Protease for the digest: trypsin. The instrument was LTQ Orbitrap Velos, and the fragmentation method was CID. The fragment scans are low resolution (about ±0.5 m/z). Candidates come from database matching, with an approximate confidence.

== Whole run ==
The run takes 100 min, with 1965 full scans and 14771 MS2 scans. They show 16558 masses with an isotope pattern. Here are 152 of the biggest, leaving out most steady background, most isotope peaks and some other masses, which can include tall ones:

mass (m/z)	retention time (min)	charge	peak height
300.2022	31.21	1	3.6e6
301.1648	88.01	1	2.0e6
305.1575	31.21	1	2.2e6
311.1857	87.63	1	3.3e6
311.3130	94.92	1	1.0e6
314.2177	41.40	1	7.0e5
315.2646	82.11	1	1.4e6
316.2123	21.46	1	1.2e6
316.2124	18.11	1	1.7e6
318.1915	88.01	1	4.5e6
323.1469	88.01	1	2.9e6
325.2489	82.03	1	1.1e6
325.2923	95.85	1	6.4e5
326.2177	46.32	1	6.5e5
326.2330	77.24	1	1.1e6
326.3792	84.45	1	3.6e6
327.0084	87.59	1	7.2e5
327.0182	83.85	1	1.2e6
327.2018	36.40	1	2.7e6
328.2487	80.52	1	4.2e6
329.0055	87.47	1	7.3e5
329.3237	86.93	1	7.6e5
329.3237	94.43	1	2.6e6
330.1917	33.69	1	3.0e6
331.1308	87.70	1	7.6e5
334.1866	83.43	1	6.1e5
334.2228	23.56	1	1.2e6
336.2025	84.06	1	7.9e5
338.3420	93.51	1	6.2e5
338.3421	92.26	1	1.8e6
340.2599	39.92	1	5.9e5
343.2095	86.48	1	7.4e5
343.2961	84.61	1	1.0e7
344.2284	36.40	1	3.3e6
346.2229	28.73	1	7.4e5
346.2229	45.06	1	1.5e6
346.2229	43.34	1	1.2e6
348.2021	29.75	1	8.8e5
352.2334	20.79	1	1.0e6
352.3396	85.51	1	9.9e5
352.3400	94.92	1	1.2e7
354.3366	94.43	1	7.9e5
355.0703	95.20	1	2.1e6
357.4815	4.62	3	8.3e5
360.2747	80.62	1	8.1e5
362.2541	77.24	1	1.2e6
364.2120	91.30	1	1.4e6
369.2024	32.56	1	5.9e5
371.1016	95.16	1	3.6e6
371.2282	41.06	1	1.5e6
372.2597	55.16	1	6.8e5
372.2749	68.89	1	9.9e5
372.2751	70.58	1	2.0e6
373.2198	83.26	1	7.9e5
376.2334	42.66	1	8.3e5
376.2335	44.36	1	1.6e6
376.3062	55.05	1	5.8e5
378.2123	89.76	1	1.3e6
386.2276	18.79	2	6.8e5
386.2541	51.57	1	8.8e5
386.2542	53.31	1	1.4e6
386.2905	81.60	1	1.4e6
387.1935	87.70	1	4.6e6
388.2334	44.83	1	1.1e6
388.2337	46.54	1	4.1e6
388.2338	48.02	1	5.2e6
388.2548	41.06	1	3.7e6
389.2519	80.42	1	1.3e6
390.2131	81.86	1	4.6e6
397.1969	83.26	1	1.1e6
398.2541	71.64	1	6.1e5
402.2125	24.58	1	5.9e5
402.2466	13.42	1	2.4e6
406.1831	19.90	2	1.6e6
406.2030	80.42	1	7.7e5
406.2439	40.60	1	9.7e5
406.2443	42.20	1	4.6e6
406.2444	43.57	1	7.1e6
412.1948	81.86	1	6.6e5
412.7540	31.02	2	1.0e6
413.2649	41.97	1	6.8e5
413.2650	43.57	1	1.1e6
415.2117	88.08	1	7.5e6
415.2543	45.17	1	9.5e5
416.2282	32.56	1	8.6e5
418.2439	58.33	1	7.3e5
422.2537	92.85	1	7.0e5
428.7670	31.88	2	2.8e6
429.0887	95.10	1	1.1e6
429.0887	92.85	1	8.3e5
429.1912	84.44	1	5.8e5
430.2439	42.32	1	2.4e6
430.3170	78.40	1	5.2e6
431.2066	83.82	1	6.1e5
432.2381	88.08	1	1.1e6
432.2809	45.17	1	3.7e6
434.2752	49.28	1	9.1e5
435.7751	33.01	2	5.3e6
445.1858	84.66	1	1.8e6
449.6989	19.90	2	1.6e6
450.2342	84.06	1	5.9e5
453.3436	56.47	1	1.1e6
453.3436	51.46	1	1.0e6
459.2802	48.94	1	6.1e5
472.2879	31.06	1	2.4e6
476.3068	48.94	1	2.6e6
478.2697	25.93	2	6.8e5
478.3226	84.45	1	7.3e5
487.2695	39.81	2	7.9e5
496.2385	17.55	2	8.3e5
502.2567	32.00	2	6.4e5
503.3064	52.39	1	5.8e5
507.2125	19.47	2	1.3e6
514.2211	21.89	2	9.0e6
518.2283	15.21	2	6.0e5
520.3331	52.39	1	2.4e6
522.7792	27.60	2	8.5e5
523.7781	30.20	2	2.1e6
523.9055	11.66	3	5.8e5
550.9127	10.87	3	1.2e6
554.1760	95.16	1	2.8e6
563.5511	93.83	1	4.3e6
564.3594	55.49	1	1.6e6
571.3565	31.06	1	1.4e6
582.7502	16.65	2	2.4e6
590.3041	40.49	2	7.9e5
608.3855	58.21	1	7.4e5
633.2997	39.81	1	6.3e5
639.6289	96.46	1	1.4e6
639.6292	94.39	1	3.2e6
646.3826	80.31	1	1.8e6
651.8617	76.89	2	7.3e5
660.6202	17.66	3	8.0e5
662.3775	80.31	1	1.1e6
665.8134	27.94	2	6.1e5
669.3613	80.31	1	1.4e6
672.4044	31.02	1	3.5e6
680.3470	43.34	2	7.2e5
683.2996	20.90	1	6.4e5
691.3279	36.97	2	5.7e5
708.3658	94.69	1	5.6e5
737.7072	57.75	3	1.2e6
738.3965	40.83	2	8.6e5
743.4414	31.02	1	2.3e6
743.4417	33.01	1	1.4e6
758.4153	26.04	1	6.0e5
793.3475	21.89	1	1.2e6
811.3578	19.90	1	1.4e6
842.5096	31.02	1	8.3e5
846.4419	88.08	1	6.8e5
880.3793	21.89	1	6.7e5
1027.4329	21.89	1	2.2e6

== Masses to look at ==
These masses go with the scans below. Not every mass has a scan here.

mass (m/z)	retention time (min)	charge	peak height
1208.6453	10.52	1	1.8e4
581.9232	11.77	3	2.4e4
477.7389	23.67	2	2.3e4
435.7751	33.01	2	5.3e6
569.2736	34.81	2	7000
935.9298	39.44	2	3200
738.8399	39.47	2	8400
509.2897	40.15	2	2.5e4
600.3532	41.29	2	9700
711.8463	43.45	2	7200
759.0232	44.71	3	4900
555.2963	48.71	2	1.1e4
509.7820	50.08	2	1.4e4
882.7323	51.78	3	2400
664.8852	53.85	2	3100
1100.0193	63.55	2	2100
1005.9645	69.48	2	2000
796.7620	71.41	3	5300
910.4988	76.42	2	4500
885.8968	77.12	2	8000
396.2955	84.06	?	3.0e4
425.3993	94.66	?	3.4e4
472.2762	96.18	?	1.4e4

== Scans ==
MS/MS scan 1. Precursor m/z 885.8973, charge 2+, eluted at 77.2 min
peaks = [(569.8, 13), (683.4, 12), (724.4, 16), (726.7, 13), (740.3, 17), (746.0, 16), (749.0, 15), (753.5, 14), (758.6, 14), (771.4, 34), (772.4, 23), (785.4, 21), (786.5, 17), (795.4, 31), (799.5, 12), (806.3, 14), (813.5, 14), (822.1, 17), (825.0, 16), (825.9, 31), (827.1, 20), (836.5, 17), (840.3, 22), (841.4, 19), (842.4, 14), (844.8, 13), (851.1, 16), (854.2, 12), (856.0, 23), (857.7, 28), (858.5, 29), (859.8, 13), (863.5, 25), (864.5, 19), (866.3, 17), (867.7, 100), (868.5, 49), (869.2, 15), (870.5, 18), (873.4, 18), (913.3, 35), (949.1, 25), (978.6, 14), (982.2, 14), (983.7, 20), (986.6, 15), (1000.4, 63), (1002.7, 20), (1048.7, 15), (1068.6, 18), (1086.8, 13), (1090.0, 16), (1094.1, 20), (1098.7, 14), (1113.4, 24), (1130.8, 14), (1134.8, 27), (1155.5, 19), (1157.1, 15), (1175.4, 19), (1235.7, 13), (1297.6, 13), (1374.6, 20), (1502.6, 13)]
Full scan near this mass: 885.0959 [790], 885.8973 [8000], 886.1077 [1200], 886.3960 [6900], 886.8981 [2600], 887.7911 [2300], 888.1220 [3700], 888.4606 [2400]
Peptide: FESFFLSSTEAQQSY 0.99
Fragment ions:
ion	m/z
y9	1000.4
y8	913.3
b6	771.4
b7	858.5
y10	1113.4
b7-18	840.3
b12	1374.6
b10	1175.4
b13	1502.6

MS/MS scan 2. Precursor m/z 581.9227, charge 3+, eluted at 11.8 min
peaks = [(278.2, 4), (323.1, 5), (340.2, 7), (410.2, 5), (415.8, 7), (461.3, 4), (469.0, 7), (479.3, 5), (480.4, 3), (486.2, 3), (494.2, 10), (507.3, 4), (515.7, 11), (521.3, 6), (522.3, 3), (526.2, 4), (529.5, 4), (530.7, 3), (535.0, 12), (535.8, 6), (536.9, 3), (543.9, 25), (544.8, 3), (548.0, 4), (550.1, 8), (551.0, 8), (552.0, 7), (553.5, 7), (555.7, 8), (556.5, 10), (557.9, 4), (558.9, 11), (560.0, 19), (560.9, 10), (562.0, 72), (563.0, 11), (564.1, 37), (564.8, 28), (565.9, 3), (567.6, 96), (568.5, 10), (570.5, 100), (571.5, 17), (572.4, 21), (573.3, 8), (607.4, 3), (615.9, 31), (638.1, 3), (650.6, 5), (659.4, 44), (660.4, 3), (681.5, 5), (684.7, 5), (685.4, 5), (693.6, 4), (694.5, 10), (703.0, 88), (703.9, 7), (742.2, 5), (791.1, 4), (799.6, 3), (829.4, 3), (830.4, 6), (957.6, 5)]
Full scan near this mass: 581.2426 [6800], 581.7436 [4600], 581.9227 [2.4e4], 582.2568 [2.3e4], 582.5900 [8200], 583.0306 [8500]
Peptide: unassigned

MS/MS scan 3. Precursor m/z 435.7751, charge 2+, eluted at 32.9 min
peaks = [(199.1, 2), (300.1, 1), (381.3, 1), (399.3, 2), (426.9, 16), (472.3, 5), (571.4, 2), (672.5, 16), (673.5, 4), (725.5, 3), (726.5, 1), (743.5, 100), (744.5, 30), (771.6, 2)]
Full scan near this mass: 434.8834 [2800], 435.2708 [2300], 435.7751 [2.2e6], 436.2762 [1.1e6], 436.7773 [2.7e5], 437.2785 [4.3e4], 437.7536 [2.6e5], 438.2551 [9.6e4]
Peptide: VVSVTPLR 0.40; else VVLSPVTR 0.25; else anything else 0.35
Another sequence also explains some of the peaks.
Fragment ions for the leading candidate:
ion	m/z
y6	672.5
parent-18^2	426.9
y6 iso1	673.5
b2	199.1

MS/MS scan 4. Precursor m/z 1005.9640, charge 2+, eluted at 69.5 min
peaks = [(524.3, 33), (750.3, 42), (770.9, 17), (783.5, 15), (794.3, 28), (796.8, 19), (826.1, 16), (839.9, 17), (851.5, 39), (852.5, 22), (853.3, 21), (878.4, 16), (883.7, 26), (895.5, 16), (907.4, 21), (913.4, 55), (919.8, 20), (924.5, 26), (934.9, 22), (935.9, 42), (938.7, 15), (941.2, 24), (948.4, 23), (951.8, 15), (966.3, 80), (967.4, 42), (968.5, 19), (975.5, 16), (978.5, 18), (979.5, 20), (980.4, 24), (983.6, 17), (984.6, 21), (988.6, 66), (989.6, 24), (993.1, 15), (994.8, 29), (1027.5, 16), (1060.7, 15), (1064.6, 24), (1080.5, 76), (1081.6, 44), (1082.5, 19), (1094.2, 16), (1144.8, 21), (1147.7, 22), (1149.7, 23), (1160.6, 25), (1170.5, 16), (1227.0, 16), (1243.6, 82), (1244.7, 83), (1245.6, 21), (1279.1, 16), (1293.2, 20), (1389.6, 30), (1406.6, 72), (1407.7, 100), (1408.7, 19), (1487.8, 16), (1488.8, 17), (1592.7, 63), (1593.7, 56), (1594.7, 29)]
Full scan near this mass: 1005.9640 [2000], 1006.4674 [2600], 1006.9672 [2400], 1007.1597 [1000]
Peptide: FGTIWYYNN(deam)GGNVETFK 0.98
Fragment ions:
ion	m/z
y11	1243.6
y9	966.3
y10	1080.5
y12	1406.6
y13	1592.7
y13 iso1	1593.7
b7-18	913.4
y10 iso1	1081.6
b6-18	750.3
y9 iso1	967.4
y8	851.5
y4	524.3
y12-17	1389.6
y7	794.3
b9	1160.6
y8 iso1	852.5
y13^2	796.8
b13 iso1	1488.8
b13	1487.8
b8-18	1027.5

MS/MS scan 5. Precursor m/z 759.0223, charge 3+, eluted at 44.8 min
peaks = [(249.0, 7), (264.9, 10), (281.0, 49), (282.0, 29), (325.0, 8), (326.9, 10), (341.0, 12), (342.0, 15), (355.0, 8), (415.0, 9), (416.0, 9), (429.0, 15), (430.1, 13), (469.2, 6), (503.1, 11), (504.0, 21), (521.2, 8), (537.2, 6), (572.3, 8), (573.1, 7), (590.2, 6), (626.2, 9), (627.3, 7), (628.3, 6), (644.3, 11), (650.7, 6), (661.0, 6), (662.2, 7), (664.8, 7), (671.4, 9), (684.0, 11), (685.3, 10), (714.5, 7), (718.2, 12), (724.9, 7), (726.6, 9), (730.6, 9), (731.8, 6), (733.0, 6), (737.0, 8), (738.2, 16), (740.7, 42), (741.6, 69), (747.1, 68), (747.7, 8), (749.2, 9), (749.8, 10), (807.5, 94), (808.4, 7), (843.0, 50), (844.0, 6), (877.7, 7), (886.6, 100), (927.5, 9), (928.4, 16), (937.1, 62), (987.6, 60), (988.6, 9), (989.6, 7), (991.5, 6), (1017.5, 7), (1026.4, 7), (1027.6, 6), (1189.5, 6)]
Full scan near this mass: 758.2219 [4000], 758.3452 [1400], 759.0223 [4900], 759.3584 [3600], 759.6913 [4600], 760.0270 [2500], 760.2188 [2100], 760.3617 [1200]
Peptide: N(deam)GETTSAPTDEDKQDLGSAIPK 0.90
Fragment ions:
ion	m/z
y17^2	886.6
y15^2	807.5
y18^2	937.1
y19^2	987.6
y16^2	843.0
b5	504.0
b14^2	738.2
y9	928.4
y7	685.3
y14-18^2	749.8
y6	572.3
b7	662.2
y12^2	650.7

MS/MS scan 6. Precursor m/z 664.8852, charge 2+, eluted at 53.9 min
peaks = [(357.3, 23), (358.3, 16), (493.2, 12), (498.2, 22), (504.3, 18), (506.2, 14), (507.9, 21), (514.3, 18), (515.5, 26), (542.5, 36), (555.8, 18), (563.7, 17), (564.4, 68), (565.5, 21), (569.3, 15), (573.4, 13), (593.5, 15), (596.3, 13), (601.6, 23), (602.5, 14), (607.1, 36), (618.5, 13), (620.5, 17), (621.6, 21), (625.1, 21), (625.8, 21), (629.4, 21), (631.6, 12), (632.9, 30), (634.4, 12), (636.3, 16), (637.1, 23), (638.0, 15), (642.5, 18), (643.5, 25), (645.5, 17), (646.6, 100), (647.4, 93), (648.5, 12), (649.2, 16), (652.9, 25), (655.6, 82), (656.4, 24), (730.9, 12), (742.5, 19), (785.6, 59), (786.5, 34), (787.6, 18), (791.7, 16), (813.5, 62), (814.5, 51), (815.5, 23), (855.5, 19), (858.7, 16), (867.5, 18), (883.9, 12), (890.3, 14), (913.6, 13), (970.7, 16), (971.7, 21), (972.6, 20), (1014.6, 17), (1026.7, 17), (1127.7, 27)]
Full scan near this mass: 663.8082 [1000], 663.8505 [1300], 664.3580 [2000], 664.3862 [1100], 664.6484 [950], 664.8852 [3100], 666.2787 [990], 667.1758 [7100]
Peptide: DELGKPLAFPLK picked at isotope +1 0.99
Fragment ions:
ion	m/z
parent-18^2	655.6
y7	785.6
y11^2	607.1
y10^2	542.5
y7 iso1	786.5
y3	357.3
y4	504.3
y9	970.7
y8	913.6

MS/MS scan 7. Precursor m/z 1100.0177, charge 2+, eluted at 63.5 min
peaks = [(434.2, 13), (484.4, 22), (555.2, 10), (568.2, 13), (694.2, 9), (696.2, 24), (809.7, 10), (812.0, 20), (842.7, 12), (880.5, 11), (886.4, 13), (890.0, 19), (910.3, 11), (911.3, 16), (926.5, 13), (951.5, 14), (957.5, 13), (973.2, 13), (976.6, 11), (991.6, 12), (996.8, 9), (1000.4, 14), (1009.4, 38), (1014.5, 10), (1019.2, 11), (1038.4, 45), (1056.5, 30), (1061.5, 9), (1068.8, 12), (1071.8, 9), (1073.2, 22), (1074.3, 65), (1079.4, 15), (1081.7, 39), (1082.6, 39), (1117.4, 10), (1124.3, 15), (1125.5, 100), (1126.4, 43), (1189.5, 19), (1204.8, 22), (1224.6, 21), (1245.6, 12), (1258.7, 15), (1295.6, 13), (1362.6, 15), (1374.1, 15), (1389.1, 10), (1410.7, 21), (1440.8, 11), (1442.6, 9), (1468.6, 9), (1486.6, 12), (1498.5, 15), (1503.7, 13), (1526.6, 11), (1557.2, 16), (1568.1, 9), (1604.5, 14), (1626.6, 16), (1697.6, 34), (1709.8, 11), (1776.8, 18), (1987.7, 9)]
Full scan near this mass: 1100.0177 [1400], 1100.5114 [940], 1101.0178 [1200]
Peptide: SVTDVATDDAVSNDLTN(deam)GYLK 0.90
Fragment ions:
ion	m/z
y10	1125.5
b11	1074.3
y9	1038.4
y10 iso1	1126.4
y16	1697.6
y20^2	1056.5
y6	696.2
y11	1224.6
y13	1410.7
b18	1776.8
y15	1626.6
b16	1604.5
b15	1503.7
b9-18	886.4
y12	1295.6
b15-17	1486.6
b6-18	555.2

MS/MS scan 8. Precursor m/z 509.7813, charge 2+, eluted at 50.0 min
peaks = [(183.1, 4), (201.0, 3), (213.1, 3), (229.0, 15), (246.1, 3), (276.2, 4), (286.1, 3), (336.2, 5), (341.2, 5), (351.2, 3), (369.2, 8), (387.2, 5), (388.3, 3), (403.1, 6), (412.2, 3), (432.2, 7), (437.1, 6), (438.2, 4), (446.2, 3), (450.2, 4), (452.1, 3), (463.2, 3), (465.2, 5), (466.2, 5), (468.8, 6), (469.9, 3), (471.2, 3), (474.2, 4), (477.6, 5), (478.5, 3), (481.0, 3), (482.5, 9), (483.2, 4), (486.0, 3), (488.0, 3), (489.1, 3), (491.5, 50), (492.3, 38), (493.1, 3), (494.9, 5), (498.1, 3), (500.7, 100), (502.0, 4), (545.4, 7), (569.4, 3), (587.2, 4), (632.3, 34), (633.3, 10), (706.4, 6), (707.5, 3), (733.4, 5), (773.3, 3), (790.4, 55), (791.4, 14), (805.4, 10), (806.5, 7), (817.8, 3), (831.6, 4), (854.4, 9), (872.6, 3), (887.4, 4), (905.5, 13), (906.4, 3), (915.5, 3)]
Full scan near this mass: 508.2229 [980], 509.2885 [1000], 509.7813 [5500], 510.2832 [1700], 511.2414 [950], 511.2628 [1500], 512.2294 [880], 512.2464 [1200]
Peptide: LN(deam)GTSIWVK 0.99
Fragment ions:
ion	m/z
parent-18^2	500.7
y7	790.4
y5	632.3
b2	229.0
y7 iso1	791.4
y8	905.5
y5 iso1	633.3
b8-18	854.4
b4-18	369.2
y4	545.4
y3	432.2
y6	733.4
b4	387.2
b5	474.2
b7	773.3
b6-18	569.4
b8	872.6
b3	286.1
a2	201.0
a5	446.2
y2	246.1
y8 iso1	906.4

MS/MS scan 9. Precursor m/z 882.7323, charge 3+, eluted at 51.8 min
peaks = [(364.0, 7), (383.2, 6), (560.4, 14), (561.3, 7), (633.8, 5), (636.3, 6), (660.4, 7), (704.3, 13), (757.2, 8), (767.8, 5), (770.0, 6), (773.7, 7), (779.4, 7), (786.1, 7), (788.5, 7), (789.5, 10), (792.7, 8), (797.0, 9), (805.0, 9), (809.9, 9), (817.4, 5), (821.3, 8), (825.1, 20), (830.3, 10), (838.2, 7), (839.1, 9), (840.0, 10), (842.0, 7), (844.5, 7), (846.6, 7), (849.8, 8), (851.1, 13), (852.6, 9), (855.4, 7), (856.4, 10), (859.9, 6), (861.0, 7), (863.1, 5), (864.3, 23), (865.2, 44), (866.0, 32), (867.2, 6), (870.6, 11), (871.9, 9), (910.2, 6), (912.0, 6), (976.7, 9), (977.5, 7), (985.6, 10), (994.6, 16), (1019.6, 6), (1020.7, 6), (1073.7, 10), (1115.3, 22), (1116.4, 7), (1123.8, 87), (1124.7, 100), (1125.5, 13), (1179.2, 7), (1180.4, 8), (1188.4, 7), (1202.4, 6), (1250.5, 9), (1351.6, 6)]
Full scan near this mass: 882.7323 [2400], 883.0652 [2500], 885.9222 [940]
Peptide: GTLQPDNTHSN(deam)EFDSDVEVGDLQK 0.50; else GTLQPDN(deam)THSNEFDSDVEVGDLQK 0.25; else GTLQ(deam)PDNTHSNEFDSDVEVGDLQK 0.05; else anything else 0.20
The doubt is over which residue is modified.
Fragment ions for the leading candidate:
ion	m/z
y20^2	1123.8
b18^2	994.6
y5	560.4
y14-18^2	789.5
b18-18^2 or y9-17	985.6
y22^3	830.3
b23^2	1250.5
y21^3	792.7
y15^2	842.0
y7	788.5
b14^2	779.4
y12	1351.6
b4-17	383.2

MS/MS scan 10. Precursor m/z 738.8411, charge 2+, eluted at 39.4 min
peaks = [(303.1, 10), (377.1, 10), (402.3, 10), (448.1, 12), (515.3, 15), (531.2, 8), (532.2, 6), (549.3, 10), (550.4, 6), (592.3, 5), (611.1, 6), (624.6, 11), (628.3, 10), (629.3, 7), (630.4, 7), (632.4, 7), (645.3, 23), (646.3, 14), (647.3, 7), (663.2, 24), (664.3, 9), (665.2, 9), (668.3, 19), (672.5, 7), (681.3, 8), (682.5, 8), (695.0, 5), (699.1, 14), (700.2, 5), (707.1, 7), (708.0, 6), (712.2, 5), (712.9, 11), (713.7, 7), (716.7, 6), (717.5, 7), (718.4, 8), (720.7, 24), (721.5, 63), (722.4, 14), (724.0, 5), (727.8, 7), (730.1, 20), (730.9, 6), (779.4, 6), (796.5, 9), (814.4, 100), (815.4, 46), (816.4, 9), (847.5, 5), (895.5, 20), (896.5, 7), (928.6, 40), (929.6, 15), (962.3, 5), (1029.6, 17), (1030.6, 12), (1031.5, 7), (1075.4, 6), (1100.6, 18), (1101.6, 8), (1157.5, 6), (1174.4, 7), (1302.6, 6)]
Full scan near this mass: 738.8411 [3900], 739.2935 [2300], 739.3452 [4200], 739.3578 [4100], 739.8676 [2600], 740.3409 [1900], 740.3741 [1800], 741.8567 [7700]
Peptide: DNM(ox)ATNPSDLVQR 0.99
Fragment ions:
ion	m/z
y7	814.4
y7 iso1	815.4
y8	928.6
b6	663.2
b6-18	645.3
parent-18^2	730.1
y10	1100.6
y9	1029.6
y4	515.3
y8 iso1	929.6
b4	448.1
y9 iso1	1030.6
y11^2	624.6
b5	549.3
y2	303.1
b3	377.1
y3	402.3
b6 iso1	664.3
y7-18	796.5
b5-18	531.2
y12^2	681.3
y10 iso1	1101.6
y6	717.5
b11	1174.4
b10	1075.4
b12	1302.6
b11-17	1157.5
b9	962.3
b8	847.5

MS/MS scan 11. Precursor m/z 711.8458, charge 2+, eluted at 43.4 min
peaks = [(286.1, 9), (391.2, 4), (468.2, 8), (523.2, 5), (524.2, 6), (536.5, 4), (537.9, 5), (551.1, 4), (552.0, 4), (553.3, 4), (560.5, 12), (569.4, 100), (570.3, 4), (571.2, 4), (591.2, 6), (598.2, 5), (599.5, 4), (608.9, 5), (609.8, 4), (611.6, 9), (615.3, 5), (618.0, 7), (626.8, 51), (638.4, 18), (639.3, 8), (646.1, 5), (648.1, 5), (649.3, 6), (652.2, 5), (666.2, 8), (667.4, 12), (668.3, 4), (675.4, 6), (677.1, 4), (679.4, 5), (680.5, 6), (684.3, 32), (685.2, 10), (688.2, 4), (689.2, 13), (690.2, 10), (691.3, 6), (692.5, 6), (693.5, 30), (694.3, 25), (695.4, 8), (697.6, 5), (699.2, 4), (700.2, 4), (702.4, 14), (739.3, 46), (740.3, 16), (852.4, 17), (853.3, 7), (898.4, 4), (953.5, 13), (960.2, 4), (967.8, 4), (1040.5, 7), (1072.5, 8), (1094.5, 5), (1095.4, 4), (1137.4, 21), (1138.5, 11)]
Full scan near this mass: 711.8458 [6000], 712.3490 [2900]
Peptide: VADPSTITDSNFR 0.99
Fragment ions:
ion	m/z
y10^2	569.4
y11^2	626.8
y6	739.3
b7	684.3
y10	1137.4
y5	638.4
y7	852.4
y6 iso1	740.3
y8	953.5
y10-18^2	560.5
y10 iso1	1138.5
b7 iso1	685.2
b3	286.1
y8-18^2	468.2
y5 iso1	639.3
y9	1040.5
y7 iso1	853.3
y4	523.2
b6	571.2
b6-18	553.3

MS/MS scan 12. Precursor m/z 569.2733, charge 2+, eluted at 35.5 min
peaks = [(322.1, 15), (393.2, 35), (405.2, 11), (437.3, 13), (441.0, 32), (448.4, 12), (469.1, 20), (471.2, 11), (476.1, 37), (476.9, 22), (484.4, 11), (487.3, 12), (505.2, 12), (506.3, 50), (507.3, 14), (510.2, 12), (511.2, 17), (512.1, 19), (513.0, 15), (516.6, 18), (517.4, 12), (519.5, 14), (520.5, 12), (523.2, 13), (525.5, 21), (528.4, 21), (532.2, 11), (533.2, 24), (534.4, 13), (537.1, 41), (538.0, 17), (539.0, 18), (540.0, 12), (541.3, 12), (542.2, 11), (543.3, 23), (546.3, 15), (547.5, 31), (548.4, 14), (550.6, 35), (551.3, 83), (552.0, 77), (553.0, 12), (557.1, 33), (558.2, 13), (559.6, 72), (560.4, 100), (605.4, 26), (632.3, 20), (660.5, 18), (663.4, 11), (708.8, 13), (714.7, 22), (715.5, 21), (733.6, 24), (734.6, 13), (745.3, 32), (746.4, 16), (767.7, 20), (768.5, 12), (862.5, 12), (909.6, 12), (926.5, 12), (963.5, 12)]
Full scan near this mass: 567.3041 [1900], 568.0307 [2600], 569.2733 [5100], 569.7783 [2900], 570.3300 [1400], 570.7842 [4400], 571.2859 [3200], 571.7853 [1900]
Peptide: DAAM(ox)QVLAM(ox)R 0.99
Fragment ions:
ion	m/z
parent-18^2	560.4
y4	506.3
y8^2	476.1
y3	393.2
y7^2	441.0
b7	745.3
y5	605.4
b5	533.2
b6	632.3
b7 iso1	746.4
y2	322.1
y4 iso1	507.3
b9	963.5
b4	405.2

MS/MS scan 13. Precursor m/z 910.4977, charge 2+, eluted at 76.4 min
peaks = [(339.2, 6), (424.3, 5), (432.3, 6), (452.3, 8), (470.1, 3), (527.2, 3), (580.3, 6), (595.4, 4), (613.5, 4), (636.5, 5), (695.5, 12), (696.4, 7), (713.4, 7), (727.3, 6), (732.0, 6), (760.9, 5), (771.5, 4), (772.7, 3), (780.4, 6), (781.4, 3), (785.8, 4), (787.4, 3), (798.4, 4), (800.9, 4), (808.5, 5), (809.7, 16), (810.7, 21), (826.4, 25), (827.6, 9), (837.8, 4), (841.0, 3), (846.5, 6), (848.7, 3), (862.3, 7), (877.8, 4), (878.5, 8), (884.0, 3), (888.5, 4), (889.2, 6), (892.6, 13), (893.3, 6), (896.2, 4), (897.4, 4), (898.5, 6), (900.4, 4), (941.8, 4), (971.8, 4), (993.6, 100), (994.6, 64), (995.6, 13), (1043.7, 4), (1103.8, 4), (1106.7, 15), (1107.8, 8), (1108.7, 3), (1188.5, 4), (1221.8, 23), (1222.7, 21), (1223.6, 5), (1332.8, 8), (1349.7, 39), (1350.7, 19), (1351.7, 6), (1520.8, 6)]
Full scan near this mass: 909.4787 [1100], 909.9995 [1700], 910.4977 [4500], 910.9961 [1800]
Peptide: no reliable match

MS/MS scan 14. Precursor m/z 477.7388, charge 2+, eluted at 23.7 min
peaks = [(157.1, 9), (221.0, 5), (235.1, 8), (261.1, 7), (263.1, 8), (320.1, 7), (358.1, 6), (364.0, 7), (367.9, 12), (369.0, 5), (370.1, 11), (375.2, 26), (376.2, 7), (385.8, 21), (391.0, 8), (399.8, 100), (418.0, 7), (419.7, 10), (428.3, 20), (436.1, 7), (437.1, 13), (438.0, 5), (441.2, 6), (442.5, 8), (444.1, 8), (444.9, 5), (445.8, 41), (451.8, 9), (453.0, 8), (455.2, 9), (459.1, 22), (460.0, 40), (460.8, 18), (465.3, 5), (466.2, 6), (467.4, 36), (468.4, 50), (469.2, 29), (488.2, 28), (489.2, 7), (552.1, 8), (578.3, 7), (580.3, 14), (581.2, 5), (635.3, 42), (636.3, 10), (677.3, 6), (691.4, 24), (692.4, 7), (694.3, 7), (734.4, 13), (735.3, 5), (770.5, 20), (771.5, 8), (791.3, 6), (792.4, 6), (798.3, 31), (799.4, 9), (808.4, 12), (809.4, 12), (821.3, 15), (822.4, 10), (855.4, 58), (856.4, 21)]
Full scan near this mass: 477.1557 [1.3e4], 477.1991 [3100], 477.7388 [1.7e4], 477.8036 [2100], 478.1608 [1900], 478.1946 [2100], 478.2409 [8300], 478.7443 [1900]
Peptide: VGYM(ox)LNNK 0.99
Fragment ions:
ion	m/z
y6^2	399.8
y7	855.4
parent-18^2	468.4
y5	635.3
y6	798.3
y4	488.2
y3	375.2
y7 iso1	856.4
y7^2	428.3
b5	580.3
b7	808.4
y5 iso1	636.3
y6 iso1	799.4
b2	157.1
b6	694.3
y4 iso1	489.2
y2	261.1
b3	320.1
y3 iso1	376.2
b7-17	791.3
y3-17	358.1
b6-17	677.3
b5 iso1	581.2

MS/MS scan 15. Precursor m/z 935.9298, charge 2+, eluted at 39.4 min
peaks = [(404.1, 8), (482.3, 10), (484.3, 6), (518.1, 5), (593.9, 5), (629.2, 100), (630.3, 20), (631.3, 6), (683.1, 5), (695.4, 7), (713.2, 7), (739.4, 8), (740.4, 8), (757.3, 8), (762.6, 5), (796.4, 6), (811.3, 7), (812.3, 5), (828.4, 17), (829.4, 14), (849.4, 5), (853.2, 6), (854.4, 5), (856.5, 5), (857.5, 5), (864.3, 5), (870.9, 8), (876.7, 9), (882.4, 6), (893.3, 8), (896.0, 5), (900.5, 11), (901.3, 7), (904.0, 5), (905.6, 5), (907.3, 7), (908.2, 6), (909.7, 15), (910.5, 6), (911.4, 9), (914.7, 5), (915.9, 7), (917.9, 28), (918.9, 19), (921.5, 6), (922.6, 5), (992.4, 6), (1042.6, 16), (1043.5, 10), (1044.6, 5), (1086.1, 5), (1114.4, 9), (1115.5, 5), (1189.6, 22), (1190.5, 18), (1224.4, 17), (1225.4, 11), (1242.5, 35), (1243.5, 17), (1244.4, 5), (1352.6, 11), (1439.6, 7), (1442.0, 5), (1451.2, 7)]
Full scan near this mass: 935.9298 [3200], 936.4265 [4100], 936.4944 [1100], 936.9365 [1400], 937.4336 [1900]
Peptide: SQSESYFVDAQPQQKE 0.99
Fragment ions:
ion	m/z
y5	629.2
b11	1242.5
y10	1189.6
y5 iso1	630.3
y10 iso1	1190.5
b11 iso1	1243.5
b11-18	1224.4
y7	828.4
y9	1042.6
a8	900.5
y11	1352.6
b10	1114.4
b8-17	911.4
y6-18	739.4
y6	757.3
b8-18	910.5
b10 iso1	1115.5

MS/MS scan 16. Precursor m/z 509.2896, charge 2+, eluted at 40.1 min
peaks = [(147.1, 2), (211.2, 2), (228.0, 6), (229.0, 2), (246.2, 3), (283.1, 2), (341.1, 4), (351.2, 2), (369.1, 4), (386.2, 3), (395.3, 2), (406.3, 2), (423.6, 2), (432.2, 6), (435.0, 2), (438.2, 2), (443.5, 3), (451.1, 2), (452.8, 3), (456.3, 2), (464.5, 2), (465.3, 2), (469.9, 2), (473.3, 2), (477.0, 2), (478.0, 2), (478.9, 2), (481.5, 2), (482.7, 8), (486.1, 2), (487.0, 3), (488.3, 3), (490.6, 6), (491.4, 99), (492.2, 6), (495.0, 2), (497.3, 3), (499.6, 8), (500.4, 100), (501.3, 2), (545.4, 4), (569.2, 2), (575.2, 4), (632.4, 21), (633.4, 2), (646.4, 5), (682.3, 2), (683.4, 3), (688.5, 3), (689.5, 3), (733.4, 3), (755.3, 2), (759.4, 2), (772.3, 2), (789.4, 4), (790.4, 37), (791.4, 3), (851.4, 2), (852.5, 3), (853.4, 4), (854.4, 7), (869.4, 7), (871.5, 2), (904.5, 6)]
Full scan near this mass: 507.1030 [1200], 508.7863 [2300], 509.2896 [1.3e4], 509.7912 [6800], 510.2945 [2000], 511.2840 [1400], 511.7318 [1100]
Relative to scan 8, this peptide measures about 0.98 Da lighter. Shared peaks include scan 8's y2, y3, y4, y5, y6 and y7.
Peptide: LNGTSIWVK 0.99
Fragment ions:
ion	m/z
parent-18^2	500.4
y7	790.4
y5	632.4
b8-17	854.4
y8	904.5
y3	432.2
y4	545.4
b8-18	853.4
b4-17	369.1
y2	246.2
y6	733.4
b4	386.2
y7 iso1	791.4
y8^2	452.8
b6-17	569.2
b7-17	755.3
b2-17	211.2
b8	871.5
y1	147.1
y5 iso1	633.4

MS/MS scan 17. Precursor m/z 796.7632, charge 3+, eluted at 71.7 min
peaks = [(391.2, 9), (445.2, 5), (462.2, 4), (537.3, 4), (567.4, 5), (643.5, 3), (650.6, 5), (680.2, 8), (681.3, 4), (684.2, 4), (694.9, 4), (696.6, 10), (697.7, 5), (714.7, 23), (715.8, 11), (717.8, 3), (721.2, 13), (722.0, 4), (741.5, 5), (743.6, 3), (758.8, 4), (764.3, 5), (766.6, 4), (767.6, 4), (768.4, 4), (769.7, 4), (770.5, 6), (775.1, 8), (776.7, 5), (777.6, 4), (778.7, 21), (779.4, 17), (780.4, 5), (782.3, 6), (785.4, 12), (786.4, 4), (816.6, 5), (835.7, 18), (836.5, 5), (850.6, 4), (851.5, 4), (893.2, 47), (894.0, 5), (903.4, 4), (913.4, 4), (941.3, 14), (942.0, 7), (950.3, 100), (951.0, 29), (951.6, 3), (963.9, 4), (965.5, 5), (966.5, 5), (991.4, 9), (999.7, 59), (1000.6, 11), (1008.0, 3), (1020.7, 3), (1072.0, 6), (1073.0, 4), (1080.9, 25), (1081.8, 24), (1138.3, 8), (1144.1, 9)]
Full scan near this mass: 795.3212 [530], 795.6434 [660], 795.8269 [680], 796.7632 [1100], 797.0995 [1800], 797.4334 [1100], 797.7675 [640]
Peptide: INYVNN(deam)GGGAQIFHIYVPIAVK 0.65; else INYVNNGGGAQ(deam)IFHIYVPIAVK 0.20; else anything else 0.15
The doubt is over which residue is modified.
Fragment ions for the leading candidate:
ion	m/z
y18^2	950.3
y19^2	999.7
y17^2	893.2
y20^2	1080.9
y12^2	714.7
y14^2	778.7
y16^2	835.7
y20^3	721.2
b3	391.2
y21^2	1138.3
y11^2	650.6

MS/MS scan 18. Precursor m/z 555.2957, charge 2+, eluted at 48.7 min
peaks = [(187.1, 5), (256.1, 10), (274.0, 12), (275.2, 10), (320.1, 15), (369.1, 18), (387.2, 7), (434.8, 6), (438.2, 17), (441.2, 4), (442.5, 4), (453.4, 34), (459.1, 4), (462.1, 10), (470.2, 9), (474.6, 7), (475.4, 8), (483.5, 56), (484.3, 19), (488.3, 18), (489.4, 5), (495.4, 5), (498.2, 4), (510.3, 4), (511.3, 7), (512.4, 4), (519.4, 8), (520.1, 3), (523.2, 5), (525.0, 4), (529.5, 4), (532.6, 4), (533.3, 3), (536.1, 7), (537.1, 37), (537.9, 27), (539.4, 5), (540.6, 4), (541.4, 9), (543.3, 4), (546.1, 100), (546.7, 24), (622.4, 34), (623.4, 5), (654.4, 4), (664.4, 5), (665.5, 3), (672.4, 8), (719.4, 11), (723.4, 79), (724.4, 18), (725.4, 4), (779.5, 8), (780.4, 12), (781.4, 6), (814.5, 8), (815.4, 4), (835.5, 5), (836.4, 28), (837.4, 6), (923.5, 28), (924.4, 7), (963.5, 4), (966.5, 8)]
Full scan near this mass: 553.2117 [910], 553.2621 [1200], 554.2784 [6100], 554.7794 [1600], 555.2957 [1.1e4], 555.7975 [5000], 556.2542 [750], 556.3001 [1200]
Peptide: DASLTAIYGAK 0.99
Fragment ions:
ion	m/z
parent-18^2	546.1
y7	723.4
y6	622.4
y9-18^2	453.4
y9	923.5
y8	836.4
y7 iso1	724.4
b4-18	369.1
b5	488.3
y4	438.2
b3	274.0
y3	275.2
b3-18	256.1
b5-18	470.2
b7	672.4
y9 iso1	924.4
b4	387.2
y8 iso1	837.4
y6 iso1	623.4
b8	835.5
b2	187.1
b5 iso1	489.4
b7-18	654.4
b10	963.5
y5-18	533.3

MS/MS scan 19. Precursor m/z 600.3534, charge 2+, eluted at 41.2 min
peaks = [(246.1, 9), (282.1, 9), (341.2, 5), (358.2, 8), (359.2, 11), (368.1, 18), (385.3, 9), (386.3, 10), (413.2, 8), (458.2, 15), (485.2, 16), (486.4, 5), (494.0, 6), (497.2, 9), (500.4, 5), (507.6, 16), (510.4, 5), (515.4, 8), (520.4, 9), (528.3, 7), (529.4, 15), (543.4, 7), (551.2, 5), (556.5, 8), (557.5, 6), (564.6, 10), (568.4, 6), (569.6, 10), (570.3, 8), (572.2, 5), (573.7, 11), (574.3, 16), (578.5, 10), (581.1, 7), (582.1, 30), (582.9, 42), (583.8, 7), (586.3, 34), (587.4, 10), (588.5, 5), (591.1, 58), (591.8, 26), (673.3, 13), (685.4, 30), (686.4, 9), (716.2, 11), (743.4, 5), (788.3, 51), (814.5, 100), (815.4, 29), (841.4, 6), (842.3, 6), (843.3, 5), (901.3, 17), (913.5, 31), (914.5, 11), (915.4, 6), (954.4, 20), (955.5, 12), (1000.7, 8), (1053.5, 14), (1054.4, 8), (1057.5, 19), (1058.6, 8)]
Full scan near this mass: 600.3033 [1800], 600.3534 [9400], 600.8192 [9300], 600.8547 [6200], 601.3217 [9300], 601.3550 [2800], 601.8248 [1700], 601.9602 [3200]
Peptide: AAGSVEVQVLVK 0.99
Fragment ions:
ion	m/z
y7	814.5
parent-18^2	591.1
y5	586.3
y8	913.5
y6	685.4
y7 iso1	815.4
b10	954.4
y10	1057.5
b5-18	368.1
y10^2	529.4
y4	458.2
b11	1053.5
b10 iso1	955.5
y8 iso1	914.5
y3	359.2
b5	386.3
y5 iso1	587.4
y2	246.1
b6-18	497.2
y6 iso1	686.4
y10 iso1	1058.6
y9	1000.7
b11 iso1	1054.4
a5	358.2
y5-18	568.4
b9	841.4
y3-18	341.2

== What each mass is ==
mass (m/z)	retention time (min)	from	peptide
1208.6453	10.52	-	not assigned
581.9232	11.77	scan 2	not assigned
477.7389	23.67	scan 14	VGYM(ox)LNNK
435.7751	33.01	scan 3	VVSVTPLR (only a guess)
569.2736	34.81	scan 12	DAAM(ox)QVLAM(ox)R
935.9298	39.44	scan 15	SQSESYFVDAQPQQKE
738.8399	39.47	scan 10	DNM(ox)ATNPSDLVQR
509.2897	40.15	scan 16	LNGTSIWVK
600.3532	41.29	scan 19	AAGSVEVQVLVK
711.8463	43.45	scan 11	VADPSTITDSNFR
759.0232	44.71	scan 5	N(deam)GETTSAPTDEDKQDLGSAIPK
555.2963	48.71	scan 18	DASLTAIYGAK
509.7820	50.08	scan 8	LN(deam)GTSIWVK
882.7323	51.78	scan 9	GTLQPDNTHSN(deam)EFDSDVEVGDLQK (uncertain)
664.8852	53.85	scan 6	DELGKPLAFPLK picked at isotope +1
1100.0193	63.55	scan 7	SVTDVATDDAVSNDLTN(deam)GYLK
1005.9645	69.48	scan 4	FGTIWYYNN(deam)GGNVETFK
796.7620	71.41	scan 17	INYVNN(deam)GGGAQIFHIYVPIAVK (site uncertain)
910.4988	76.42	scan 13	not assigned
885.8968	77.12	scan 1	FESFFLSSTEAQQSY
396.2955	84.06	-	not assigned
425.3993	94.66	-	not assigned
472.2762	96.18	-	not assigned